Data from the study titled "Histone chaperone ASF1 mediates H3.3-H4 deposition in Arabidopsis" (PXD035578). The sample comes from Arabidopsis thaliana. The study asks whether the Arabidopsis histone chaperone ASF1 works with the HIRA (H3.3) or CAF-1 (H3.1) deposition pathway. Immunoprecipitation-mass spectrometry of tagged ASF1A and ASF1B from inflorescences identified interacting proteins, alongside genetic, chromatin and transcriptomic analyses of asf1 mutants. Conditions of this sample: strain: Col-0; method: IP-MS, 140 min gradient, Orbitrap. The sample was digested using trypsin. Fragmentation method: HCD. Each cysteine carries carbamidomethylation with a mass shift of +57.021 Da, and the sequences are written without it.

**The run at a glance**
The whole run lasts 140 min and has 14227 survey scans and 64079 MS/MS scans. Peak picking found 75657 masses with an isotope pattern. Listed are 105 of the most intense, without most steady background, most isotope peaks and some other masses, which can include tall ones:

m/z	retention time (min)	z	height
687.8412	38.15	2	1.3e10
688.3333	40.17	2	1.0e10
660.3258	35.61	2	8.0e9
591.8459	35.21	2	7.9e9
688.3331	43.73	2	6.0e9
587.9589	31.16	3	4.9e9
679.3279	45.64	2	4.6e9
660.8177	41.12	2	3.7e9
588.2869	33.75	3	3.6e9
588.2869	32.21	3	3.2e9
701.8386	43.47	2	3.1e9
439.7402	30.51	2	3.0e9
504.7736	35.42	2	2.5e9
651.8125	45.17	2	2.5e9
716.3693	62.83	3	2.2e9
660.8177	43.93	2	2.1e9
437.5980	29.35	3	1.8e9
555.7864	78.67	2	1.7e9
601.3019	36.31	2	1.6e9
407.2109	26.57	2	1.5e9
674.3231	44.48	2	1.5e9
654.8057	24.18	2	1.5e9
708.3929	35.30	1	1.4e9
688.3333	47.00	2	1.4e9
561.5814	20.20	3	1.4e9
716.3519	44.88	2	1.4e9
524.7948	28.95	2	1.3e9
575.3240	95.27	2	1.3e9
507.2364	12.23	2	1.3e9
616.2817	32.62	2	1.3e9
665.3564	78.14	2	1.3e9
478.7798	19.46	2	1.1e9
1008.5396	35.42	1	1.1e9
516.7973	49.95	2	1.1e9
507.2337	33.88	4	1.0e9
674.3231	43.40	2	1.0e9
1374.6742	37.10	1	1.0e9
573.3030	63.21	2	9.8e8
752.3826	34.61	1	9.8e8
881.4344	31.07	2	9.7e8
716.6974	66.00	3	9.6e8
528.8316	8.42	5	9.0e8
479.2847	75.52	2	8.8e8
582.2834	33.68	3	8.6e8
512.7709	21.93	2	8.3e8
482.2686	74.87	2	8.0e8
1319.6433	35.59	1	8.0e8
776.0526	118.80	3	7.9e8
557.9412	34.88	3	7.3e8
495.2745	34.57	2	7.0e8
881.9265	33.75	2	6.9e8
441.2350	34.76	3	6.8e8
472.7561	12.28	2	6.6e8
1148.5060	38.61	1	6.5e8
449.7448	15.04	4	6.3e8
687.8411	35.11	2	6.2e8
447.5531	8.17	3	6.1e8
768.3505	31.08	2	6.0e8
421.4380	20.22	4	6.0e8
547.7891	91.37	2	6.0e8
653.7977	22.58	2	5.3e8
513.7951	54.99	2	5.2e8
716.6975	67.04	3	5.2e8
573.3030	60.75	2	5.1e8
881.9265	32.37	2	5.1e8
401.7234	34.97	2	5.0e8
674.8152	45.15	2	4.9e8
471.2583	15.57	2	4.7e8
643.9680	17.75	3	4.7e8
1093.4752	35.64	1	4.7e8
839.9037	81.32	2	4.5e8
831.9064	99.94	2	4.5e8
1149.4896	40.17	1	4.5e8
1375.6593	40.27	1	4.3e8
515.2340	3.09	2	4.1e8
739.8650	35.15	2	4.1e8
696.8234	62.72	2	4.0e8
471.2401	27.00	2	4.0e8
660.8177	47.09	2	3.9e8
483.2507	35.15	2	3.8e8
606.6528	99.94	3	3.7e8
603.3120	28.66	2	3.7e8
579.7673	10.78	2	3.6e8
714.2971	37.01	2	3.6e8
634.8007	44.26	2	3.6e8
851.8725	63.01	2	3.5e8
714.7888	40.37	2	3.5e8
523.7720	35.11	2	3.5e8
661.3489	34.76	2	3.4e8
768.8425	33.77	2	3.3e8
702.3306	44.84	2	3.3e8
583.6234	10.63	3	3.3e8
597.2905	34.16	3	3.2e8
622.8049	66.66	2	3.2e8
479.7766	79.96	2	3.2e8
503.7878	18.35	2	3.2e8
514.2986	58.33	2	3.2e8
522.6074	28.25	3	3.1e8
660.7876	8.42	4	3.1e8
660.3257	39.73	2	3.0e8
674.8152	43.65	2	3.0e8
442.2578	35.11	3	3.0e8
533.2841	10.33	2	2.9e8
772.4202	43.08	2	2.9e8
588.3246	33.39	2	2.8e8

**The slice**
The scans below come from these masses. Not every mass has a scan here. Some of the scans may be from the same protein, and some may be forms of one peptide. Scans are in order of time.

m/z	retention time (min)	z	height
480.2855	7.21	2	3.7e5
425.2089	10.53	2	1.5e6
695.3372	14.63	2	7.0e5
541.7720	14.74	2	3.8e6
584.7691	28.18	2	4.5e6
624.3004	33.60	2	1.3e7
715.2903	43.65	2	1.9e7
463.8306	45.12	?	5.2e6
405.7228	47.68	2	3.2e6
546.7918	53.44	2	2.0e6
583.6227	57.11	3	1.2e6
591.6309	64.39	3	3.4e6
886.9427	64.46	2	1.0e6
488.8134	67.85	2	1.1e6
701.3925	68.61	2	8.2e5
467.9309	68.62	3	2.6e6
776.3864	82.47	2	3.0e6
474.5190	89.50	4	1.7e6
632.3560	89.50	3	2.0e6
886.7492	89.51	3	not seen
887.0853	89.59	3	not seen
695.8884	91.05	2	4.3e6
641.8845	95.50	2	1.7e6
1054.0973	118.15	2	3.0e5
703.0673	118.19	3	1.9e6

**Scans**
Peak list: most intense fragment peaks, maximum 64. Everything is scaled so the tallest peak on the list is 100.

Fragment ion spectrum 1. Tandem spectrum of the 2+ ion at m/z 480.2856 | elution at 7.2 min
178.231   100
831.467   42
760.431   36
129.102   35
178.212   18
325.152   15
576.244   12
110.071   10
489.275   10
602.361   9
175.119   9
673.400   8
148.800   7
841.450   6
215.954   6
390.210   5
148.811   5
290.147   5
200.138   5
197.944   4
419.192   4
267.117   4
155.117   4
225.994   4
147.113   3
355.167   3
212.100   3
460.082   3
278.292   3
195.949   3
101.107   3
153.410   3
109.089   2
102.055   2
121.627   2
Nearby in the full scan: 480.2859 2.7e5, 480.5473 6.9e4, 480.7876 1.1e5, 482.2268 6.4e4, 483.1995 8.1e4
First choice: KASARLDAK 85%
From: Uncharacterized protein (At3g49890, A0A1I9LR96)
Assigned peaks:
178.231   100 <?>
831.467   42 <y8>
760.431   36 <y7>
129.102   35 <y1-H2O>
178.212   18 <?>
325.152   15 <?>
576.244   12 <?>
110.071   10 <?>
489.275   10 <?>
602.361   9 <y5>
175.119   9 <?>
673.400   8 <y6>
148.800   7 <?>
841.450   6 <?>
215.954   6 <?>
390.210   5 <?>
148.811   5 <?>
290.147   5 <?>
200.138   5 <b2>
197.944   4 <?>
419.192   4 <?>
267.117   4 <?>
155.117   4 <?>
225.994   4 <?>
147.113   3 <y1>
355.167   3 <?>
212.100   3 <?>
460.082   3 <?>
278.292   3 <?>
195.949   3 <?>
101.107   3 <a1>
153.410   3 <?>
109.089   2 <?>
102.055   2 <?>
121.627   2 <?>

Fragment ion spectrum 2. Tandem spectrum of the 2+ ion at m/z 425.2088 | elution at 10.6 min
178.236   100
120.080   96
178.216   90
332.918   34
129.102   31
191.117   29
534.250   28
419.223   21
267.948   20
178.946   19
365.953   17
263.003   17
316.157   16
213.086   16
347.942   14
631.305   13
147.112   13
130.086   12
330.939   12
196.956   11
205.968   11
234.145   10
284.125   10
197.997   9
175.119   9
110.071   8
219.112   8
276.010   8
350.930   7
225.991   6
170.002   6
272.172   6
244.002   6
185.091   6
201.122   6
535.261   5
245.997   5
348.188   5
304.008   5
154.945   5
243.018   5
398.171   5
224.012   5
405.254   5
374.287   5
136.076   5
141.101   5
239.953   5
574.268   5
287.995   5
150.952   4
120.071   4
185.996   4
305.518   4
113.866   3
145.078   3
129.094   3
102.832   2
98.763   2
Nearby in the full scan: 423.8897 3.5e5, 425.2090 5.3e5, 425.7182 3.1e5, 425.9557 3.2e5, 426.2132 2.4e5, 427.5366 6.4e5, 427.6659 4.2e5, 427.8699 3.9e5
First choice: FAPDANSK 99%
From: Phosphoglycerate kinase 1, chloroplastic (PGK1, Q9LD57) (or a close relative)
Assigned peaks:
178.236   100 <?>
120.080   96 <F immonium>
178.216   90 <?>
332.918   34 <?>
129.102   31 <y1-H2O>
191.117   29 <a2>
534.250   28 <y5>
419.223   21 <y4>
267.948   20 <?>
178.946   19 <?>
365.953   17 <?>
263.003   17 <?>
316.157   16 <y6^2>
213.086   16 <?>
347.942   14 <?>
631.305   13 <y6>
147.112   13 <y1>
130.086   12 <y1-NH3>
330.939   12 <?>
196.956   11 <?>
205.968   11 <?>
234.145   10 <y2>
284.125   10 <internal APD>
197.997   9 <?>
175.119   9 <?>
110.071   8 <?>
219.112   8 <b2>
276.010   8 <?>
350.930   7 <?>
225.991   6 <?>
170.002   6 <?>
272.172   6 <?>
244.002   6 <?>
185.091   6 <?>
201.122   6 <?>
535.261   5 <?>
245.997   5 <?>
348.188   5 <y3>
304.008   5 <?>
154.945   5 <?>
243.018   5 <?>
398.171   5 <?>
224.012   5 <?>
405.254   5 <?>
374.287   5 <?>
136.076   5 <?>
141.101   5 <?>
239.953   5 <?>
574.268   5 <?>
287.995   5 <?>
150.952   4 <?>
120.071   4 <?>
185.996   4 <?>
305.518   4 <?>
113.866   3 <?>
145.078   3 <?>
129.094   3 <?>
102.832   2 <?>
98.763   2 <?>

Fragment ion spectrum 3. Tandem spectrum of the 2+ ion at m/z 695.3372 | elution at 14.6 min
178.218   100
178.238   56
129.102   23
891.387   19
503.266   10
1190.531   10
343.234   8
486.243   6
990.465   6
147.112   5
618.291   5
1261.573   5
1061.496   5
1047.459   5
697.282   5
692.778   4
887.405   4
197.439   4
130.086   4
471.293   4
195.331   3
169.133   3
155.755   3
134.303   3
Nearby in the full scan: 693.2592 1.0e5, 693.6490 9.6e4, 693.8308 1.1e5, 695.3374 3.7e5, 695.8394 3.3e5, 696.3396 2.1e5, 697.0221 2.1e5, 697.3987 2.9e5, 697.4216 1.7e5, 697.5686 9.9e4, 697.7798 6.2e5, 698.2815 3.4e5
First choice: KAEAVGTDDCPVK 99%
From: Eukaryotic translation initiation factor 2 subunit alpha (EIF2A, Q9FE78)
Assigned peaks:
178.218   100 <?>
178.238   56 <?>
129.102   23 <y1-H2O>
891.387   19 <y8>
503.266   10 <y4>
1190.531   10 <y11>
343.234   8 <y3>
486.243   6 <y4-NH3>
990.465   6 <y9>
147.112   5 <y1>
618.291   5 <y5>
1261.573   5 <y12>
1061.496   5 <y10>
1047.459   5 <b10>
697.282   5 <?>
692.778   4 <?>
887.405   4 <b9>
197.439   4 <?>
130.086   4 <y1-NH3>
471.293   4 <?>
195.331   3 <?>
169.133   3 <?>
155.755   3 <?>
134.303   3 <?>

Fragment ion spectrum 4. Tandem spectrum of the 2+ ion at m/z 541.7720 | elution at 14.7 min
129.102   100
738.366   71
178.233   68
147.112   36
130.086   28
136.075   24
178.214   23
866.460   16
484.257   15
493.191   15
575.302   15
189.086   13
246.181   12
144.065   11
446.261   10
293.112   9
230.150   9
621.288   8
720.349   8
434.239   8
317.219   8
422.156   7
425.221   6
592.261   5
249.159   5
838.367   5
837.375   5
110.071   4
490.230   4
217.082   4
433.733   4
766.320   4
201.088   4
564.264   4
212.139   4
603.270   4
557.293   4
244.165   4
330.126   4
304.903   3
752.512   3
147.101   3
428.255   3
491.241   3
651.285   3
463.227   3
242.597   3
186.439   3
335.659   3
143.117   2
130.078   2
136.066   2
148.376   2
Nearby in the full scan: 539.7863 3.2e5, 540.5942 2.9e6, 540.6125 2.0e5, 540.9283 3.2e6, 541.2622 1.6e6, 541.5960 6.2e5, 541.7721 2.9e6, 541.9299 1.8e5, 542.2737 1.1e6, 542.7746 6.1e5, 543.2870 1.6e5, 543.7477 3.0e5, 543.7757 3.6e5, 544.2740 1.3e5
First choice: DTKYEEAVK 99%
From: Signal recognition particle subunit SRP72 (At1g67680, Q9FXD4)
Assigned peaks:
129.102   100 <y1-H2O>
738.366   71 <y6>
178.233   68 <?>
147.112   36 <y1>
130.086   28 <y1-NH3>
136.075   24 <Y immonium>
178.214   23 <?>
866.460   16 <y7>
484.257   15 <y8^2>
493.191   15 <internal YEEA>
575.302   15 <y5>
189.086   13 <a2>
246.181   12 <y2>
144.065   11 <?>
446.261   10 <y4>
293.112   9 <internal YE>
230.150   9 <internal TK>
621.288   8 <?>
720.349   8 <y6-H2O>
434.239   8 <?>
317.219   8 <y3>
422.156   7 <internal YEE>
425.221   6 <y7-NH3^2>
592.261   5 <?>
249.159   5 <?>
838.367   5 <?>
837.375   5 <?>
110.071   4 <?>
490.230   4 <b4-H2O>
217.082   4 <b2>
433.733   4 <y7^2>
766.320   4 <b6>
201.088   4 <internal EA>
564.264   4 <?>
212.139   4 <internal TK-H2O>
603.270   4 <?>
557.293   4 <y5-H2O>
244.165   4 <?>
330.126   4 <internal EEA>
304.903   3 <?>
752.512   3 <?>
147.101   3 <?>
428.255   3 <?>
491.241   3 <?>
651.285   3 <?>
463.227   3 <?>
242.597   3 <?>
186.439   3 <?>
335.659   3 <?>
143.117   2 <?>
130.078   2 <?>
136.066   2 <?>
148.376   2 <?>

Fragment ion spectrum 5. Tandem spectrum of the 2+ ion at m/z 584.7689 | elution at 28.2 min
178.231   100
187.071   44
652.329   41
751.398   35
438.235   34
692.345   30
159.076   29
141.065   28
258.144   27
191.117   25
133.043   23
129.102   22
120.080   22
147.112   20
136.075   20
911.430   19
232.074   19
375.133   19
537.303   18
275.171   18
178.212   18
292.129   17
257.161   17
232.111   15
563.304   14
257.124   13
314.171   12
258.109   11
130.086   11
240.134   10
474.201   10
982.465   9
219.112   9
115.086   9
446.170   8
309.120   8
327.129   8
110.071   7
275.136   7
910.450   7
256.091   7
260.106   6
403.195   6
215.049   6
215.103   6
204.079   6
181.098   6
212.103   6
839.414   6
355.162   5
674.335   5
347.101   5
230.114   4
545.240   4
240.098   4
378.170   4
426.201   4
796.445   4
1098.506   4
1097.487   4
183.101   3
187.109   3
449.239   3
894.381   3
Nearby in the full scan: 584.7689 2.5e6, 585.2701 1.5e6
First choice: ADACVDVYQK 99%
From: Signal recognition particle subunit SRP72 (At1g67680, Q9FXD4)
Assigned peaks:
178.231   100 <?>
187.071   44 <b2>
652.329   41 <y5>
751.398   35 <y6>
438.235   34 <y3>
692.345   30 <?>
159.076   29 <a2>
141.065   28 <?>
258.144   27 <y2-NH3>
191.117   25 <?>
133.043   23 <C(cam) immonium>
129.102   22 <y1-H2O>
120.080   22 <?>
147.112   20 <y1>
136.075   20 <Y immonium>
911.430   19 <y7>
232.074   19 <?>
375.133   19 <internal CVD>
537.303   18 <y4>
275.171   18 <y2>
178.212   18 <?>
292.129   17 <?>
257.161   17 <y2-H2O>
232.111   15 <?>
563.304   14 <?>
257.124   13 <?>
314.171   12 <internal VDV>
258.109   11 <b3>
130.086   11 <y1-NH3>
240.134   10 <?>
474.201   10 <internal CVDV>
982.465   9 <y8>
219.112   9 <?>
115.086   9 <?>
446.170   8 <internal DACV>
309.120   8 <?>
327.129   8 <?>
110.071   7 <?>
275.136   7 <?>
910.450   7 <?>
256.091   7 <?>
260.106   6 <?>
403.195   6 <?>
215.049   6 <?>
215.103   6 <?>
204.079   6 <?>
181.098   6 <?>
212.103   6 <?>
839.414   6 <?>
355.162   5 <?>
674.335   5 <?>
347.101   5 <internal DAC>
230.114   4 <a3>
545.240   4 <?>
240.098   4 <b3-H2O>
378.170   4 <?>
426.201   4 <?>
796.445   4 <?>
1098.506   4 <?>
1097.487   4 <y9>
183.101   3 <?>
187.109   3 <?>
449.239   3 <?>
894.381   3 <?>

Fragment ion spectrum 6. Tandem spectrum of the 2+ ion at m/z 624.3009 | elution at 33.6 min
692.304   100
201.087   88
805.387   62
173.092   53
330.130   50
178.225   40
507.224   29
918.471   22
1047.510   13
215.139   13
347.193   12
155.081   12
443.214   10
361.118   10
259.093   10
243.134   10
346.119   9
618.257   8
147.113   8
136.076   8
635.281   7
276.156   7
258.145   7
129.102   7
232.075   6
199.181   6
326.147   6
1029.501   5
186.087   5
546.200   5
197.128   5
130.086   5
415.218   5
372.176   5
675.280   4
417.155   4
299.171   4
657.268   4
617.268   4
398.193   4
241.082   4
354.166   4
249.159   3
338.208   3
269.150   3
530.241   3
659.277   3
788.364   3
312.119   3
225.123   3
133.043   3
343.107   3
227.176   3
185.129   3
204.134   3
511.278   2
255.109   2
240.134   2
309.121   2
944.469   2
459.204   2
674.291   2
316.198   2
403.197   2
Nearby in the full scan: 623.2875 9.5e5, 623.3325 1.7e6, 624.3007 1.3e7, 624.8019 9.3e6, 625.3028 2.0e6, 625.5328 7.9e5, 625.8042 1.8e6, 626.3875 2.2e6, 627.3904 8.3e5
First choice: AEELLGQCAEK 99%
From: Signal recognition particle subunit SRP72 (At1g67680, Q9FXD4)
Assigned peaks:
692.304   100 <y6>
201.087   88 <b2>
805.387   62 <y7>
173.092   53 <a2>
330.130   50 <b3>
178.225   40 <?>
507.224   29 <y4>
918.471   22 <y8>
1047.510   13 <y9>
215.139   13 <internal EL-CO>
347.193   12 <y3>
155.081   12 <?>
443.214   10 <b4>
361.118   10 <internal CAE>
259.093   10 <internal EE>
243.134   10 <internal EL>
346.119   9 <internal GQC>
618.257   8 <y5-NH3>
147.113   8 <y1>
136.076   8 <?>
635.281   7 <y5>
276.156   7 <y2>
258.145   7 <y2-H2O>
129.102   7 <y1-H2O>
232.075   6 <internal CA>
199.181   6 <internal LL-CO>
326.147   6 <?>
1029.501   5 <y9-H2O>
186.087   5 <internal GQ>
546.200   5 <?>
197.128   5 <?>
130.086   5 <y1-NH3>
415.218   5 <a4>
372.176   5 <internal EEL>
675.280   4 <y6-NH3>
417.155   4 <internal GQCA>
299.171   4 <internal LGQ>
657.268   4 <?>
617.268   4 <y5-H2O>
398.193   4 <?>
241.082   4 <internal EE-H2O>
354.166   4 <internal EEL-H2O>
249.159   3 <?>
338.208   3 <?>
269.150   3 <?>
530.241   3 <?>
659.277   3 <?>
788.364   3 <y7-NH3>
312.119   3 <b3-H2O>
225.123   3 <internal EL-H2O>
133.043   3 <C(cam) immonium>
343.107   3 <internal CAE-H2O>
227.176   3 <internal LL>
185.129   3 <?>
204.134   3 <?>
511.278   2 <?>
255.109   2 <?>
240.134   2 <?>
309.121   2 <?>
944.469   2 <?>
459.204   2 <internal LGQC>
674.291   2 <y6-H2O>
316.198   2 <?>
403.197   2 <y7^2>

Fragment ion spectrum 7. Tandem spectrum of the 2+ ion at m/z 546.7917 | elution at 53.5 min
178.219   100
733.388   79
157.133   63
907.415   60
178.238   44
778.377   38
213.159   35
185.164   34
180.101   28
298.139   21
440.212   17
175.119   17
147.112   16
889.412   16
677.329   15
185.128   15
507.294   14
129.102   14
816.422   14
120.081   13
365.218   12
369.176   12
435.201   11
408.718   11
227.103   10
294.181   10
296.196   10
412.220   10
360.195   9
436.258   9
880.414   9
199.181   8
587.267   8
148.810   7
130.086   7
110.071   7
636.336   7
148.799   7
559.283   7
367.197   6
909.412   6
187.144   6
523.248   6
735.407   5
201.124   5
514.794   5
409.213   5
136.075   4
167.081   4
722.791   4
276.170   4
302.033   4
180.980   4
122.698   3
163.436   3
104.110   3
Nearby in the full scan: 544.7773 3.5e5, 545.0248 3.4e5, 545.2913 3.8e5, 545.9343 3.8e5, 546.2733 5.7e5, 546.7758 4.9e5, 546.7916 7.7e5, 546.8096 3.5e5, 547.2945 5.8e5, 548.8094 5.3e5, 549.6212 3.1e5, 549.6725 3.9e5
First choice: VLM[Oxidation]PEAAAFK 99%
From: Signal recognition particle subunit SRP72 (At1g67680, Q9FXD4)
Assigned peaks:
178.219   100 <?>
733.388   79 <y7>
157.133   63 <?>
907.415   60 <?>
178.238   44 <?>
778.377   38 <?>
213.159   35 <b2>
185.164   34 <a2>
180.101   28 <?>
298.139   21 <internal PEA>
440.212   17 <internal PEAAA>
175.119   17 <?>
147.112   16 <y1>
889.412   16 <?>
677.329   15 <?>
185.128   15 <?>
507.294   14 <y5>
129.102   14 <y1-H2O>
816.422   14 <y8-CH4SO>
120.081   13 <F immonium>
365.218   12 <y3>
369.176   12 <internal PEAA>
435.201   11 <?>
408.718   11 <?>
227.103   10 <?>
294.181   10 <y2>
296.196   10 <b3-CH4SO>
412.220   10 <?>
360.195   9 <b3>
436.258   9 <y4>
880.414   9 <y8>
199.181   8 <?>
587.267   8 <?>
148.810   7 <?>
130.086   7 <y1-NH3>
110.071   7 <?>
636.336   7 <y6>
148.799   7 <?>
559.283   7 <?>
367.197   6 <y7^2>
909.412   6 <?>
187.144   6 <?>
523.248   6 <?>
735.407   5 <b8-CH4SO>
201.124   5 <?>
514.794   5 <precursor-CH4SO^2>
409.213   5 <?>
136.075   4 <?>
167.081   4 <?>
722.791   4 <?>
276.170   4 <y2-H2O>
302.033   4 <?>
180.980   4 <?>
122.698   3 <?>
163.436   3 <?>
104.110   3 <?>
Likely co-fragmented peptide: AIETELMER (2+, m/z 546.27): 175.119 y1; 185.128 b2; 435.201 y3; 677.329 y5; 778.377 y6; 907.415 y7

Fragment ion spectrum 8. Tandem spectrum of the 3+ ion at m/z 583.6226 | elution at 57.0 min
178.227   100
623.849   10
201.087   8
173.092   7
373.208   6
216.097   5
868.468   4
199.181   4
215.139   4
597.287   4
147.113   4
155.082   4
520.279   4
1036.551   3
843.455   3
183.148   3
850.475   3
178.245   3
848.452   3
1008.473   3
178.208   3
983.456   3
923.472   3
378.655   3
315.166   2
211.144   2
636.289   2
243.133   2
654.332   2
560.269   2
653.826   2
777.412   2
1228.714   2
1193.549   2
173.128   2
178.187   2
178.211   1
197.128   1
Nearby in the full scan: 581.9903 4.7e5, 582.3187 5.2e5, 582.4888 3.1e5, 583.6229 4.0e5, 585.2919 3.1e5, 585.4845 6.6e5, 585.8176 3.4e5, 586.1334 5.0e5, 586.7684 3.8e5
Relative to scan 6, this peptide measures about 501.26 Da heavier. Shared peaks include scan 6's b2 and y1. Moved by the same mass, divided by the ion's charge: that scan's y2 to 777.412 (y6 here), y3 to 848.452 (y7 here), y4 to 1008.473 (y8 here), y6 to 1193.549 (y10 here), y7^2 to 653.826 (y11^2 here).
First choice: AEELLGQCAEKFPEK 99%
From: Signal recognition particle subunit SRP72 (At1g67680, Q9FXD4)
Assigned peaks:
178.227   100 <?>
623.849   10 <?>
201.087   8 <b2>
173.092   7 <a2>
373.208   6 <y3>
216.097   5 <?>
868.468   4 <?>
199.181   4 <?>
215.139   4 <?>
597.287   4 <y10^2>
147.113   4 <y1>
155.082   4 <?>
520.279   4 <y4>
1036.551   3 <?>
843.455   3 <?>
183.148   3 <?>
850.475   3 <?>
178.245   3 <?>
848.452   3 <y7>
1008.473   3 <y8>
178.208   3 <?>
983.456   3 <?>
923.472   3 <?>
378.655   3 <?>
315.166   2 <?>
211.144   2 <?>
636.289   2 <?>
243.133   2 <?>
654.332   2 <y11^2 isotope>
560.269   2 <?>
653.826   2 <y11^2>
777.412   2 <y6>
1228.714   2 <?>
1193.549   2 <y10>
173.128   2 <?>
178.187   2 <?>
178.211   1 <?>
197.128   1 <?>

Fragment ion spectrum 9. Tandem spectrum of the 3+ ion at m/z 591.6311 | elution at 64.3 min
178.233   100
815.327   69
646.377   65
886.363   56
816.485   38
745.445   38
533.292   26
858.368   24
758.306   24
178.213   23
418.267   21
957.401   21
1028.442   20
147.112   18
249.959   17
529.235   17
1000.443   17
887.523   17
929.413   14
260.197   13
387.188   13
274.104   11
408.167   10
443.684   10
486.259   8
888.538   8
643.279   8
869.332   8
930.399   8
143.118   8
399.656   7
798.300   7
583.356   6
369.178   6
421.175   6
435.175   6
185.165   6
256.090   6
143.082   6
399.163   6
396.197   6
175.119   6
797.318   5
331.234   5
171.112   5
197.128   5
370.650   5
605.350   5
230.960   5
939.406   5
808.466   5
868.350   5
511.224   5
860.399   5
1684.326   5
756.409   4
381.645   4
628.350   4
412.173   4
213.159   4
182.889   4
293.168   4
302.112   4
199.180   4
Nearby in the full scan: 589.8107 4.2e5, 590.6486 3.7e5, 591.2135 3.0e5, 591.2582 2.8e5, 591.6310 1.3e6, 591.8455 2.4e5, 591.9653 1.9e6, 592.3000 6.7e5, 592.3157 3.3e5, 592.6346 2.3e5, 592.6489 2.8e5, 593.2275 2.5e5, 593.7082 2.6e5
First choice: ERAGDNDGAAAVLDSAIK 99%
From: Signal recognition particle subunit SRP72 (At1g67680, Q9FXD4)
Assigned peaks:
178.233   100 <?>
815.327   69 <b8>
646.377   65 <y6>
886.363   56 <b9>
816.485   38 <y8>
745.445   38 <y7>
533.292   26 <y5>
858.368   24 <a9>
758.306   24 <b7>
178.213   23 <?>
418.267   21 <y4>
957.401   21 <b10>
1028.442   20 <b11>
147.112   18 <y1>
249.959   17 <?>
529.235   17 <b5>
1000.443   17 <a11>
887.523   17 <y9>
929.413   14 <?>
260.197   13 <y2>
387.188   13 <internal LDSA>
274.104   11 <internal DSA>
408.167   10 <b8^2>
443.684   10 <b9^2>
486.259   8 <?>
888.538   8 <?>
643.279   8 <b6>
869.332   8 <b9-NH3>
930.399   8 <?>
143.118   8 <internal AV-CO>
399.656   7 <b8-NH3^2>
798.300   7 <b8-NH3>
583.356   6 <?>
369.178   6 <?>
421.175   6 <?>
435.175   6 <b9-NH3^2>
185.165   6 <internal VL-CO>
256.090   6 <internal DSA-H2O>
143.082   6 <internal AA>
399.163   6 <b8-H2O^2>
396.197   6 <b4-H2O>
175.119   6 <?>
797.318   5 <b8-H2O>
331.234   5 <y3>
171.112   5 <internal AV>
197.128   5 <?>
370.650   5 <b7-H2O^2>
605.350   5 <?>
230.960   5 <?>
939.406   5 <?>
808.466   5 <?>
868.350   5 <b9-H2O>
511.224   5 <b5-H2O>
860.399   5 <?>
1684.326   5 <?>
756.409   4 <?>
381.645   4 <?>
628.350   4 <?>
412.173   4 <?>
213.159   4 <internal VL>
182.889   4 <?>
293.168   4 <?>
302.112   4 <?>
199.180   4 <?>

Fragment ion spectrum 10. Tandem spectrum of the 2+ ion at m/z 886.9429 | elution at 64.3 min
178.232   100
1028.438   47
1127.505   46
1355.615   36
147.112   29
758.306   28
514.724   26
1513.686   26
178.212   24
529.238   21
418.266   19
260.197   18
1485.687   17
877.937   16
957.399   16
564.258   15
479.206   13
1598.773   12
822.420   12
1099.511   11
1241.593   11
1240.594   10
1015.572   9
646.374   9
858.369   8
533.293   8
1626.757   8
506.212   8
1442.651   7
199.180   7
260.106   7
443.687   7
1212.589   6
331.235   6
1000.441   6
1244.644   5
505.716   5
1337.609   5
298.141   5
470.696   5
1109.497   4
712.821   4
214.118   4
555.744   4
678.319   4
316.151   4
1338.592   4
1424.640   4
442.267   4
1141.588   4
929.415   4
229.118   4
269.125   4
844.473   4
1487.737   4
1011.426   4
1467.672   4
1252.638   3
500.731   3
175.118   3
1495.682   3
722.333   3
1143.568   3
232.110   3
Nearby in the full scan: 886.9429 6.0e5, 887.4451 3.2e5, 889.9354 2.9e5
The same neutral mass as scan 9, at another charge and at about the same time. Recurring here: scan 9's b10, b11, y1, y2, y3, y4, y5 and y6.
First choice: ERAGDNDGAAAVLDSAIK 99%
From: Signal recognition particle subunit SRP72 (At1g67680, Q9FXD4)
Assigned peaks:
178.232   100 <?>
1028.438   47 <b11>
1127.505   46 <b12>
1355.615   36 <b14>
147.112   29 <y1>
758.306   28 <b7>
514.724   26 <b11^2>
1513.686   26 <b16>
178.212   24 <?>
529.238   21 <b5>
418.266   19 <y4>
260.197   18 <y2>
1485.687   17 <a16>
877.937   16 <precursor-H2O^2>
957.399   16 <b10>
564.258   15 <b12^2>
479.206   13 <b10^2>
1598.773   12 <a17>
822.420   12 <y17^2>
1099.511   11 <a12>
1241.593   11 <b13 isotope>
1240.594   10 <b13>
1015.572   9 <y11>
646.374   9 <y6>
858.369   8 <?>
533.293   8 <y5>
1626.757   8 <b17>
506.212   8 <b11-NH3^2>
1442.651   7 <b15>
199.180   7 <?>
260.106   7 <?>
443.687   7 <b9^2>
1212.589   6 <a13>
331.235   6 <y3>
1000.441   6 <a11>
1244.644   5 <y13>
505.716   5 <b11-H2O^2>
1337.609   5 <b14-H2O>
298.141   5 <internal LDS-H2O>
470.696   5 <b10-NH3^2>
1109.497   4 <b12-H2O>
712.821   4 <b15-H2O^2>
214.118   4 <internal AAA>
555.744   4 <b12-NH3^2>
678.319   4 <b14^2>
316.151   4 <internal LDS>
1338.592   4 <b14-NH3>
1424.640   4 <b15-H2O>
442.267   4 <?>
1141.588   4 <?>
929.415   4 <?>
229.118   4 <internal LD>
269.125   4 <b2-NH3>
844.473   4 <?>
1487.737   4 <y16>
1011.426   4 <b11-NH3>
1467.672   4 <?>
1252.638   3 <?>
500.731   3 <?>
175.118   3 <?>
1495.682   3 <b16-H2O>
722.333   3 <?>
1143.568   3 <?>
232.110   3 <?>

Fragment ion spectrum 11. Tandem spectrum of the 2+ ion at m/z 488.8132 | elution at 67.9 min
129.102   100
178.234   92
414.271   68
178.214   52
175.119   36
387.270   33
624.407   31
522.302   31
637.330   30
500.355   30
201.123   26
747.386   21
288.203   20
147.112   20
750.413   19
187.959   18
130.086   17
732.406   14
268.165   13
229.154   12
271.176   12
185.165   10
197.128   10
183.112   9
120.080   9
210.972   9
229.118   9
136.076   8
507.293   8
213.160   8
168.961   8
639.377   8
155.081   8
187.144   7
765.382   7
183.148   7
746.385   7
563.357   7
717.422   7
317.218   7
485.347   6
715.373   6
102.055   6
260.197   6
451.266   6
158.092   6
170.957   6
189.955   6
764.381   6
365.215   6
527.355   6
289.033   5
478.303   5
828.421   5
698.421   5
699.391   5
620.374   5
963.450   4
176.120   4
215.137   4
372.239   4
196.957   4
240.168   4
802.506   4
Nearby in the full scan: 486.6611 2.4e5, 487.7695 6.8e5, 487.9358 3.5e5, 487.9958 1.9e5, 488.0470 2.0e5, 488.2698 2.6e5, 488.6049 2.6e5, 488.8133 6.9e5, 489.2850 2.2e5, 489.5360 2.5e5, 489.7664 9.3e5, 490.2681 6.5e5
First choice: [Gln->pyro-Glu]-QLKPLPGLK 99%
From: Signal recognition particle subunit SRP72 (At1g67680, Q9FXD4)
Assigned peaks:
129.102   100 <y1-H2O>
178.234   92 <?>
414.271   68 <y4>
178.214   52 <?>
175.119   36 <?>
387.270   33 <?>
624.407   31 <y6>
522.302   31 <?>
637.330   30 <?>
500.355   30 <?>
201.123   26 <?>
747.386   21 <?>
288.203   20 <?>
147.112   20 <y1>
750.413   19 <?>
187.959   18 <?>
130.086   17 <y1-NH3>
732.406   14 <?>
268.165   13 <?>
229.154   12 <?>
271.176   12 <?>
185.165   10 <?>
197.128   10 <a2>
183.112   9 <?>
120.080   9 <?>
210.972   9 <?>
229.118   9 <?>
136.076   8 <?>
507.293   8 <?>
213.160   8 <?>
168.961   8 <?>
639.377   8 <?>
155.081   8 <?>
187.144   7 <?>
765.382   7 <?>
183.148   7 <?>
746.385   7 <?>
563.357   7 <b5>
717.422   7 <b7>
317.218   7 <y3>
485.347   6 <?>
715.373   6 <?>
102.055   6 <?>
260.197   6 <y2>
451.266   6 <?>
158.092   6 <?>
170.957   6 <?>
189.955   6 <?>
764.381   6 <?>
365.215   6 <?>
527.355   6 <y5>
289.033   5 <?>
478.303   5 <?>
828.421   5 <?>
698.421   5 <?>
699.391   5 <?>
620.374   5 <?>
963.450   4 <?>
176.120   4 <?>
215.137   4 <?>
372.239   4 <?>
196.957   4 <?>
240.168   4 <?>
802.506   4 <?>

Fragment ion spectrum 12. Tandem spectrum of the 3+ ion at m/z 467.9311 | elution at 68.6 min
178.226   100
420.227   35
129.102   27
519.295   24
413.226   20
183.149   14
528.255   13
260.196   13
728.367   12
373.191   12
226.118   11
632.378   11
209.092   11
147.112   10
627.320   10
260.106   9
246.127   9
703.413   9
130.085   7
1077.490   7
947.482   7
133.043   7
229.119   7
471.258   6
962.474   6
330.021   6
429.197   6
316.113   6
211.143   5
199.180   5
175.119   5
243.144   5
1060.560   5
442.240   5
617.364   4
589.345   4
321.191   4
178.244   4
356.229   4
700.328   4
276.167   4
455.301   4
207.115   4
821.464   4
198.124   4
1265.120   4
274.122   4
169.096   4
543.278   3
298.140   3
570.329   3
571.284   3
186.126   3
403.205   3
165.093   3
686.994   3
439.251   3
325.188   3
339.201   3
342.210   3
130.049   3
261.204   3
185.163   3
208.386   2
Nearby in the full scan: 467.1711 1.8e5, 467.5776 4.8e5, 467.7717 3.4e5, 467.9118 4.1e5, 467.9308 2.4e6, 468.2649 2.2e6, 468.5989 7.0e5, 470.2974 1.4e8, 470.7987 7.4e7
First choice: VNKLDEALVCLK 99%
From: Signal recognition particle subunit SRP72 (At1g67680, Q9FXD4)
Assigned peaks:
178.226   100 <?>
420.227   35 <y3>
129.102   27 <y1-H2O>
519.295   24 <y4>
413.226   20 <?>
183.149   14 <?>
528.255   13 <?>
260.196   13 <y2>
728.367   12 <?>
373.191   12 <internal LVC>
226.118   11 <?>
632.378   11 <y5>
209.092   11 <?>
147.112   10 <y1>
627.320   10 <?>
260.106   9 <?>
246.127   9 <?>
703.413   9 <y6>
130.085   7 <y1-NH3>
1077.490   7 <?>
947.482   7 <y8>
133.043   7 <C(cam) immonium>
229.119   7 <?>
471.258   6 <internal NKLD>
962.474   6 <?>
330.021   6 <?>
429.197   6 <internal LDEA>
316.113   6 <internal DEA>
211.143   5 <?>
199.180   5 <?>
175.119   5 <?>
243.144   5 <?>
1060.560   5 <y9>
442.240   5 <b8^2>
617.364   4 <?>
589.345   4 <?>
321.191   4 <?>
178.244   4 <?>
356.229   4 <internal NKL>
700.328   4 <?>
276.167   4 <?>
455.301   4 <b4>
207.115   4 <?>
821.464   4 <?>
198.124   4 <?>
1265.120   4 <?>
274.122   4 <?>
169.096   4 <?>
543.278   3 <?>
298.140   3 <?>
570.329   3 <b5>
571.284   3 <?>
186.126   3 <a2>
403.205   3 <y3-NH3>
165.093   3 <?>
686.994   3 <?>
439.251   3 <?>
325.188   3 <b3-NH3>
339.201   3 <?>
342.210   3 <b3>
130.049   3 <?>
261.204   3 <?>
185.163   3 <?>
208.386   2 <?>

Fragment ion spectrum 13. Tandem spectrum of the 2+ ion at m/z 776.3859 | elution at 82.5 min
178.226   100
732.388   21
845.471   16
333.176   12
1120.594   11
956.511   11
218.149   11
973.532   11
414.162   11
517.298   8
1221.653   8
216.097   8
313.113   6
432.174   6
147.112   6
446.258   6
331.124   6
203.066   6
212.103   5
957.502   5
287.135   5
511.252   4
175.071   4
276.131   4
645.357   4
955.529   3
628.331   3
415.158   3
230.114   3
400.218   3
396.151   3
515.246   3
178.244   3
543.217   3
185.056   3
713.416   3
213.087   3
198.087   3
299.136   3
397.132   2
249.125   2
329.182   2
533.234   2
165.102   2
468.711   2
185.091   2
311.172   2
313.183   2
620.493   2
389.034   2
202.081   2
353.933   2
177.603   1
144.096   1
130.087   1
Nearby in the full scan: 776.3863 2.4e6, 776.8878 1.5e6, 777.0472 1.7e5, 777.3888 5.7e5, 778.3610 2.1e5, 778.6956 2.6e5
First choice: DSQTFQLSQALDAK 99%
From: Signal recognition particle subunit SRP72 (At1g67680, Q9FXD4)
Assigned peaks:
178.226   100 <?>
732.388   21 <y7>
845.471   16 <y8>
333.176   12 <y3>
1120.594   11 <y10>
956.511   11 <y9-NH3>
218.149   11 <y2>
973.532   11 <y9>
414.162   11 <b4-H2O>
517.298   8 <y5>
1221.653   8 <y11>
216.097   8 <internal SQ>
313.113   6 <b3-H2O>
432.174   6 <b4>
147.112   6 <y1>
446.258   6 <y4>
331.124   6 <b3>
203.066   6 <b2>
212.103   5 <internal QT-H2O>
957.502   5 <?>
287.135   5 <internal SQA>
511.252   4 <?>
175.071   4 <a2>
276.131   4 <?>
645.357   4 <y6>
955.529   3 <y9-H2O>
628.331   3 <y6-NH3>
415.158   3 <?>
230.114   3 <internal QT>
400.218   3 <internal LSQA>
396.151   3 <?>
515.246   3 <?>
178.244   3 <?>
543.217   3 <?>
185.056   3 <b2-H2O>
713.416   3 <?>
213.087   3 <?>
198.087   3 <internal SQ-H2O>
299.136   3 <?>
397.132   2 <?>
249.125   2 <internal TF>
329.182   2 <internal QLS>
533.234   2 <?>
165.102   2 <?>
468.711   2 <?>
185.091   2 <?>
311.172   2 <internal QLS-H2O>
313.183   2 <?>
620.493   2 <?>
389.034   2 <?>
202.081   2 <?>
353.933   2 <?>
177.603   1 <?>
144.096   1 <?>
130.087   1 <y1-NH3>

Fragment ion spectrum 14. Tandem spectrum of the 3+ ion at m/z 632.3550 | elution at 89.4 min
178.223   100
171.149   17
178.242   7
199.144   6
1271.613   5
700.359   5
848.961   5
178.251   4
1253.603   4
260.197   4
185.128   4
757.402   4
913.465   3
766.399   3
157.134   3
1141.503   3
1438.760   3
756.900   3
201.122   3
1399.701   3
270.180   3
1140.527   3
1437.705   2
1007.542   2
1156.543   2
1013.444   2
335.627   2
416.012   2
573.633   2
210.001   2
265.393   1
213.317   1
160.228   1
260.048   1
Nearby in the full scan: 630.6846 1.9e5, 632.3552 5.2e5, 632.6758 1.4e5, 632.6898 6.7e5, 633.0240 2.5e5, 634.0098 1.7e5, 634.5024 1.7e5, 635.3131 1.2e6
First choice: VVALIKDDKFDDYLIK 99%
From: Signal recognition particle subunit SRP72 (At1g67680, Q9FXD4)
Assigned peaks:
178.223   100 <?>
171.149   17 <a2>
178.242   7 <?>
199.144   6 <b2>
1271.613   5 <y10>
700.359   5 <y11^2>
848.961   5 <y14^2>
178.251   4 <?>
1253.603   4 <y10-H2O>
260.197   4 <y2>
185.128   4 <?>
757.402   4 <y12^2 isotope>
913.465   3 <y7>
766.399   3 <y6>
157.134   3 <?>
1141.503   3 <?>
1438.760   3 <?>
756.900   3 <y12^2>
201.122   3 <?>
1399.701   3 <y11>
270.180   3 <b3>
1140.527   3 <?>
1437.705   2 <?>
1007.542   2 <?>
1156.543   2 <?>
1013.444   2 <?>
335.627   2 <?>
416.012   2 <?>
573.633   2 <?>
210.001   2 <?>
265.393   1 <?>
213.317   1 <?>
160.228   1 <?>
260.048   1 <?>

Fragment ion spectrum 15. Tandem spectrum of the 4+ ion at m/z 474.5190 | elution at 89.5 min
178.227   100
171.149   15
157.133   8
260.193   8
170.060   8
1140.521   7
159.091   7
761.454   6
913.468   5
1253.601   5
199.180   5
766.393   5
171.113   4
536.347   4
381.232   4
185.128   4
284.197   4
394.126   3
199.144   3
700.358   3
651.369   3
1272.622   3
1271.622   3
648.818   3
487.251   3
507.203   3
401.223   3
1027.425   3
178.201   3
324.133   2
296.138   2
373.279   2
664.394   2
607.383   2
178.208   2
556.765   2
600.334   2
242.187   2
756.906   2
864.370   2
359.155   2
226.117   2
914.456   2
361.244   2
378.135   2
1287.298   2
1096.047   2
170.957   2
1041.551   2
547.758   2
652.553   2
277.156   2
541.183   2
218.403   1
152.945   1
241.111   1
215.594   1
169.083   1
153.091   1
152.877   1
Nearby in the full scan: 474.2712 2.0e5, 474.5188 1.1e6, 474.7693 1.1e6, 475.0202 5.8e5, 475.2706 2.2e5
The same neutral mass as scan 14, in a different charge state and at about the same time. Shared peaks include scan 14's b2, y2, y6, y7, y10, y11^2 and y12^2.
First choice: VVALIKDDKFDDYLIK 99%
From: Signal recognition particle subunit SRP72 (At1g67680, Q9FXD4)
Assigned peaks:
178.227   100 <?>
171.149   15 <a2>
157.133   8 <?>
260.193   8 <y2>
170.060   8 <?>
1140.521   7 <?>
159.091   7 <?>
761.454   6 <?>
913.468   5 <y7>
1253.601   5 <y10-H2O>
199.180   5 <?>
766.393   5 <y6>
171.113   4 <?>
536.347   4 <y4>
381.232   4 <?>
185.128   4 <?>
284.197   4 <internal VAL>
394.126   3 <internal DDY>
199.144   3 <b2>
700.358   3 <y11^2>
651.369   3 <y5>
1272.622   3 <y10 isotope>
1271.622   3 <y10>
648.818   3 <?>
487.251   3 <internal KDDK>
507.203   3 <?>
401.223   3 <?>
1027.425   3 <?>
178.201   3 <?>
324.133   2 <?>
296.138   2 <?>
373.279   2 <y3>
664.394   2 <?>
607.383   2 <?>
178.208   2 <?>
556.765   2 <?>
600.334   2 <?>
242.187   2 <a3>
756.906   2 <y12^2>
864.370   2 <?>
359.155   2 <internal KDD>
226.117   2 <?>
914.456   2 <?>
361.244   2 <?>
378.135   2 <?>
1287.298   2 <?>
1096.047   2 <?>
170.957   2 <?>
1041.551   2 <y8>
547.758   2 <?>
652.553   2 <?>
277.156   2 <?>
541.183   2 <?>
218.403   1 <?>
152.945   1 <?>
241.111   1 <?>
215.594   1 <?>
169.083   1 <?>
153.091   1 <?>
152.877   1 <?>

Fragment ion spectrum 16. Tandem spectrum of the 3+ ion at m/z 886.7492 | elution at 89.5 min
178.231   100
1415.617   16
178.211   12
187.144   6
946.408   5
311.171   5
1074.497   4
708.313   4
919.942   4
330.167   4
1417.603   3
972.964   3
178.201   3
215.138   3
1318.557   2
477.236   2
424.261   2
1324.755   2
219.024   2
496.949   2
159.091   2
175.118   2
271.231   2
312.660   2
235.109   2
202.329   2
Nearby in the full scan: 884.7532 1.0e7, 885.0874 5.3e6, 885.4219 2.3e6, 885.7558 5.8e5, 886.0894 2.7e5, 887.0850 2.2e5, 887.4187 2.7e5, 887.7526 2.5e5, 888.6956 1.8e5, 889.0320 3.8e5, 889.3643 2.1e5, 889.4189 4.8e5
First choice: TLDFVEDPVNIPEDKPENDCGVR 90%
From: Uncharacterized protein (At3g49890, A0A1I9LR96)
Assigned peaks:
178.231   100 <?>
1415.617   16 <y12>
178.211   12 <?>
187.144   6 <a2>
946.408   5 <y8>
311.171   5 <internal PVN>
1074.497   4 <y9>
708.313   4 <y12^2>
919.942   4 <y16^2>
330.167   4 <b3>
1417.603   3 <?>
972.964   3 <?>
178.201   3 <?>
215.138   3 <b2>
1318.557   2 <y11>
477.236   2 <b4>
424.261   2 <?>
1324.755   2 <?>
219.024   2 <?>
496.949   2 <?>
159.091   2 <?>
175.118   2 <y1>
271.231   2 <?>
312.660   2 <?>
235.109   2 <?>
202.329   2 <?>

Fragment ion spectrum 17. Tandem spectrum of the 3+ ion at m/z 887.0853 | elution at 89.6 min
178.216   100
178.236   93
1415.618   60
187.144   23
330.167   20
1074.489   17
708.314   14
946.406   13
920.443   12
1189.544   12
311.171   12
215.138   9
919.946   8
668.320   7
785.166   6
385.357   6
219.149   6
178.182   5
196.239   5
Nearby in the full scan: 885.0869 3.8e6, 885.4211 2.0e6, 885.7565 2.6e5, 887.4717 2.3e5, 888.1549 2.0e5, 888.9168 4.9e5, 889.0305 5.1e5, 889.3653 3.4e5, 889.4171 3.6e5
First choice: TLDFVEDPVNIPEDKPENDCGVR selected as M+1 90%
From: Uncharacterized protein (At3g49890, A0A1I9LR96)
Assigned peaks:
178.216   100 <?>
178.236   93 <?>
1415.618   60 <y12>
187.144   23 <a2>
330.167   20 <b3>
1074.489   17 <y9>
708.314   14 <y12^2>
946.406   13 <y8>
920.443   12 <y16^2 isotope>
1189.544   12 <y10>
311.171   12 <internal PVN>
215.138   9 <b2>
919.946   8 <y16^2>
668.320   7 <?>
785.166   6 <?>
385.357   6 <?>
219.149   6 <?>
178.182   5 <?>
196.239   5 <?>

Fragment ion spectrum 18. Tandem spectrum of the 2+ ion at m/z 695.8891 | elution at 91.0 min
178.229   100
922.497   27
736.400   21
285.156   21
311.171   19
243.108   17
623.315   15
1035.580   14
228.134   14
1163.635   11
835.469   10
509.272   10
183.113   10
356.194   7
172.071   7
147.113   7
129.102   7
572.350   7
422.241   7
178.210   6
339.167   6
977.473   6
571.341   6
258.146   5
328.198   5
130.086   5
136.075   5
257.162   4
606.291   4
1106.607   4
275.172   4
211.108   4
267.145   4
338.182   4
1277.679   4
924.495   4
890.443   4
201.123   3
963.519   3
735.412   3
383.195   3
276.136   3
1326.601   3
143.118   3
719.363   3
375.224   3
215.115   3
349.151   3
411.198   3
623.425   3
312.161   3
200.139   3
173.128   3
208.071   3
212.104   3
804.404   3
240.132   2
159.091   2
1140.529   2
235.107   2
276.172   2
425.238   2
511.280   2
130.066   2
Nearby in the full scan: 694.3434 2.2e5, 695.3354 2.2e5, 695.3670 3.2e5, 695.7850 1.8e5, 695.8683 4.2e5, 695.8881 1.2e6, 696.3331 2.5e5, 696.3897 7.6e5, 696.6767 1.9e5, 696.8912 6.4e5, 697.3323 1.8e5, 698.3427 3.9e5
First choice: INGALSVINSFQK 99%
From: Signal recognition particle subunit SRP72 (At1g67680, Q9FXD4)
Assigned peaks:
178.229   100 <?>
922.497   27 <y8>
736.400   21 <y6>
285.156   21 <b3>
311.171   19 <?>
243.108   17 <internal NGA>
623.315   15 <y5>
1035.580   14 <y9>
228.134   14 <b2>
1163.635   11 <y11>
835.469   10 <y7>
509.272   10 <y4>
183.113   10 <internal LS-H2O>
356.194   7 <b4>
172.071   7 <internal NG>
147.113   7 <y1>
129.102   7 <y1-H2O>
572.350   7 <?>
422.241   7 <y3>
178.210   6 <?>
339.167   6 <b4-NH3>
977.473   6 <?>
571.341   6 <?>
258.146   5 <y2-NH3>
328.198   5 <a4>
130.086   5 <y1-NH3>
136.075   5 <?>
257.162   4 <a3>
606.291   4 <y5-NH3>
1106.607   4 <y10>
275.172   4 <y2>
211.108   4 <b2-NH3>
267.145   4 <b3-H2O>
338.182   4 <b4-H2O>
1277.679   4 <y12>
924.495   4 <?>
890.443   4 <?>
201.123   3 <internal LS>
963.519   3 <?>
735.412   3 <?>
383.195   3 <?>
276.136   3 <internal FQ>
1326.601   3 <?>
143.118   3 <?>
719.363   3 <y6-NH3>
375.224   3 <?>
215.115   3 <?>
349.151   3 <internal NSF>
411.198   3 <?>
623.425   3 <?>
312.161   3 <?>
200.139   3 <a2>
173.128   3 <internal LS-CO>
208.071   3 <?>
212.104   3 <?>
804.404   3 <?>
240.132   2 <?>
159.091   2 <?>
1140.529   2 <?>
235.107   2 <internal SF>
276.172   2 <?>
425.238   2 <?>
511.280   2 <?>
130.066   2 <?>

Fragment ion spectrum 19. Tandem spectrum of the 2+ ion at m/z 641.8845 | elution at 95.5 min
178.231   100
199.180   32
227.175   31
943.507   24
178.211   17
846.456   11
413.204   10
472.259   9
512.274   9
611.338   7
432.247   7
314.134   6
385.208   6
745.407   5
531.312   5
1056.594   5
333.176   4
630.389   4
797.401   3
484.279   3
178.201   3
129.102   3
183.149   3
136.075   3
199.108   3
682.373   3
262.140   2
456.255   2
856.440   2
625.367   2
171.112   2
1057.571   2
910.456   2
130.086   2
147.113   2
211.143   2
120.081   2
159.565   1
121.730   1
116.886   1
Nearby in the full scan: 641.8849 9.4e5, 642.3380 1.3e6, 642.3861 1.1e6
First choice: LLLPTDVVVADK 99%
From: Phosphoglycerate kinase 1, chloroplastic (PGK1, Q9LD57)
Assigned peaks:
178.231   100 <?>
199.180   32 <a2>
227.175   31 <b2>
943.507   24 <y9>
178.211   17 <?>
846.456   11 <y8>
413.204   10 <internal PTDV>
472.259   9 <y9^2>
512.274   9 <internal PTDVV>
611.338   7 <internal PTDVVV>
432.247   7 <y4>
314.134   6 <internal PTD>
385.208   6 <internal VVAD>
745.407   5 <y7>
531.312   5 <y5>
1056.594   5 <y10>
333.176   4 <y3>
630.389   4 <y6>
797.401   3 <?>
484.279   3 <?>
178.201   3 <?>
129.102   3 <y1-H2O>
183.149   3 <internal LP-CO>
136.075   3 <?>
199.108   3 <internal PT>
682.373   3 <?>
262.140   2 <y2>
456.255   2 <?>
856.440   2 <?>
625.367   2 <?>
171.112   2 <internal VA>
1057.571   2 <?>
910.456   2 <?>
130.086   2 <y1-NH3>
147.113   2 <y1>
211.143   2 <internal LP>
120.081   2 <?>
159.565   1 <?>
121.730   1 <?>
116.886   1 <?>

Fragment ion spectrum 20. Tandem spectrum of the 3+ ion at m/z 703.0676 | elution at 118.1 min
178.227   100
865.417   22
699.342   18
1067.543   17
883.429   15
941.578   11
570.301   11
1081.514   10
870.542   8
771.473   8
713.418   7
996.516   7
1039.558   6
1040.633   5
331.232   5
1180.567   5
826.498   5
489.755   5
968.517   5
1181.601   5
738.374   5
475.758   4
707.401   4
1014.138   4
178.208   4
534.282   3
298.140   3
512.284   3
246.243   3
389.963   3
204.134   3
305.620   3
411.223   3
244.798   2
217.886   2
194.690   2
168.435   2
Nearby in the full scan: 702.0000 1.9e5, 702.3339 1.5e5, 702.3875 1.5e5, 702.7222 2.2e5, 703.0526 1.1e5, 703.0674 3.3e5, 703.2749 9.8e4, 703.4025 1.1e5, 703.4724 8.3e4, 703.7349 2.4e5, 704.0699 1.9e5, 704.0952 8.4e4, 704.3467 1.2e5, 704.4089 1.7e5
First choice: RNLADEPSLAVAVNNLVALK 90%
From: Signal recognition particle subunit SRP72 (At1g67680, Q9FXD4)
Assigned peaks:
178.227   100 <?>
865.417   22 <b8-H2O>
699.342   18 <b6>
1067.543   17 <b10>
883.429   15 <b8>
941.578   11 <y9>
570.301   11 <b5>
1081.514   10 <?>
870.542   8 <y8>
771.473   8 <y7>
713.418   7 <?>
996.516   7 <b9>
1039.558   6 <a10>
1040.633   5 <?>
331.232   5 <y3>
1180.567   5 <?>
826.498   5 <?>
489.755   5 <b9-H2O^2>
968.517   5 <a9>
1181.601   5 <?>
738.374   5 <?>
475.758   4 <?>
707.401   4 <?>
1014.138   4 <?>
178.208   4 <?>
534.282   3 <b10^2>
298.140   3 <?>
512.284   3 <?>
246.243   3 <?>
389.963   3 <?>
204.134   3 <?>
305.620   3 <?>
411.223   3 <?>
244.798   2 <?>
217.886   2 <?>
194.690   2 <?>
168.435   2 <?>

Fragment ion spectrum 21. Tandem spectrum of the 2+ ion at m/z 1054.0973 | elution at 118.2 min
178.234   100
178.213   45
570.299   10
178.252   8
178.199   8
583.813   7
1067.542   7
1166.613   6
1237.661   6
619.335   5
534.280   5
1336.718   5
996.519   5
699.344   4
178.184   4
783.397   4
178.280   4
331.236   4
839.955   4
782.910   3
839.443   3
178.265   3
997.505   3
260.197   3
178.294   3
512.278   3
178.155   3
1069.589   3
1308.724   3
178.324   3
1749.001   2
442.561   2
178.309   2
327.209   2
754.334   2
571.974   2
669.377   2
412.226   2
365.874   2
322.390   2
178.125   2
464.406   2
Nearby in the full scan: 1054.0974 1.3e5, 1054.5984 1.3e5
The same neutral mass as scan 20, in a different charge state and at about the same time. Recurring here: that scan's b5, b6, b9, b10, b10^2 and y3.
First choice: RNLADEPSLAVAVNNLVALK 99%
From: Signal recognition particle subunit SRP72 (At1g67680, Q9FXD4)
Assigned peaks:
178.234   100 <?>
178.213   45 <?>
570.299   10 <b5>
178.252   8 <?>
178.199   8 <?>
583.813   7 <b11^2>
1067.542   7 <b10>
1166.613   6 <b11>
1237.661   6 <b12>
619.335   5 <b12^2>
534.280   5 <b10^2>
1336.718   5 <b13>
996.519   5 <b9>
699.344   4 <b6>
178.184   4 <?>
783.397   4 <?>
178.280   4 <?>
331.236   4 <y3>
839.955   4 <?>
782.910   3 <b15^2>
839.443   3 <b16^2>
178.265   3 <?>
997.505   3 <?>
260.197   3 <y2>
178.294   3 <?>
512.278   3 <?>
178.155   3 <?>
1069.589   3 <?>
1308.724   3 <a13>
178.324   3 <?>
1749.001   2 <?>
442.561   2 <?>
178.309   2 <?>
327.209   2 <?>
754.334   2 <?>
571.974   2 <?>
669.377   2 <?>
412.226   2 <?>
365.874   2 <?>
322.390   2 <?>
178.125   2 <?>
464.406   2 <?>

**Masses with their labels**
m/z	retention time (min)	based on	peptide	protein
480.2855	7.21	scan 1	KASARLDAK	Uncharacterized protein (A0A1I9LR96)
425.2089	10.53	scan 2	FAPDANSK	PGK1 (or a close relative)
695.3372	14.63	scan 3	KAEAVGTDDCPVK	EIF2A
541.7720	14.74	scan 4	DTKYEEAVK	Signal recognition particle subunit SRP72 (Q9FXD4)
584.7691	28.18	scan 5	ADACVDVYQK	Signal recognition particle subunit SRP72 (Q9FXD4)
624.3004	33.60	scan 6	AEELLGQCAEK	Signal recognition particle subunit SRP72 (Q9FXD4)
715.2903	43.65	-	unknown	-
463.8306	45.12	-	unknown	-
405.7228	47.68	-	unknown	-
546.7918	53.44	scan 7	VLM[Oxidation]PEAAAFK	Signal recognition particle subunit SRP72 (Q9FXD4)
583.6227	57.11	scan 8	AEELLGQCAEKFPEK	Signal recognition particle subunit SRP72 (Q9FXD4)
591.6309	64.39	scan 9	ERAGDNDGAAAVLDSAIK	Signal recognition particle subunit SRP72 (Q9FXD4)
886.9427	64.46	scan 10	ERAGDNDGAAAVLDSAIK	Signal recognition particle subunit SRP72 (Q9FXD4)
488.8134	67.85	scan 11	[Gln->pyro-Glu]-QLKPLPGLK	Signal recognition particle subunit SRP72 (Q9FXD4)
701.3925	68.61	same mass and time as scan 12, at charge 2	VNKLDEALVCLK	Signal recognition particle subunit SRP72 (Q9FXD4)
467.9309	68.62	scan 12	VNKLDEALVCLK	Signal recognition particle subunit SRP72 (Q9FXD4)
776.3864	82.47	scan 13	DSQTFQLSQALDAK	Signal recognition particle subunit SRP72 (Q9FXD4)
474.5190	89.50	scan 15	VVALIKDDKFDDYLIK	Signal recognition particle subunit SRP72 (Q9FXD4)
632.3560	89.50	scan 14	VVALIKDDKFDDYLIK	Signal recognition particle subunit SRP72 (Q9FXD4)
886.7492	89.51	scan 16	TLDFVEDPVNIPEDKPENDCGVR	Uncharacterized protein (A0A1I9LR96)
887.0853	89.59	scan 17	TLDFVEDPVNIPEDKPENDCGVR selected as M+1	Uncharacterized protein (A0A1I9LR96)
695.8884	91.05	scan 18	INGALSVINSFQK	Signal recognition particle subunit SRP72 (Q9FXD4)
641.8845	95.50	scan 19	LLLPTDVVVADK	PGK1
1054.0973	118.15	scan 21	RNLADEPSLAVAVNNLVALK	Signal recognition particle subunit SRP72 (Q9FXD4)
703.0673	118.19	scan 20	RNLADEPSLAVAVNNLVALK	Signal recognition particle subunit SRP72 (Q9FXD4)

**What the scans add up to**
- Scans 1, 16 and 17: 2 peptides of Uncharacterized protein (At3g49890, A0A1I9LR96). These scans cover residues 76-98 and 189-197 of its 248 residues.
- Scans 2 and 19: 2 peptides of Phosphoglycerate kinase 1, chloroplastic (PGK1, Q9LD57). These scans cover residues 340-359 of its 481 residues. 1 of the peptides could also come from a close relative.
- Scans 4, 5, 6, 7, 8, 9, 10, 11, 12, 13, 14, 15, 18, 20 and 21: 12 peptides of Signal recognition particle subunit SRP72 (At1g67680, Q9FXD4). These scans cover residues 33-41, 61-76, 80-92, 108-119, 141-150, 271-290, 309-322, 382-396, 442-459, 473-482 and 529-537 of its 664 residues.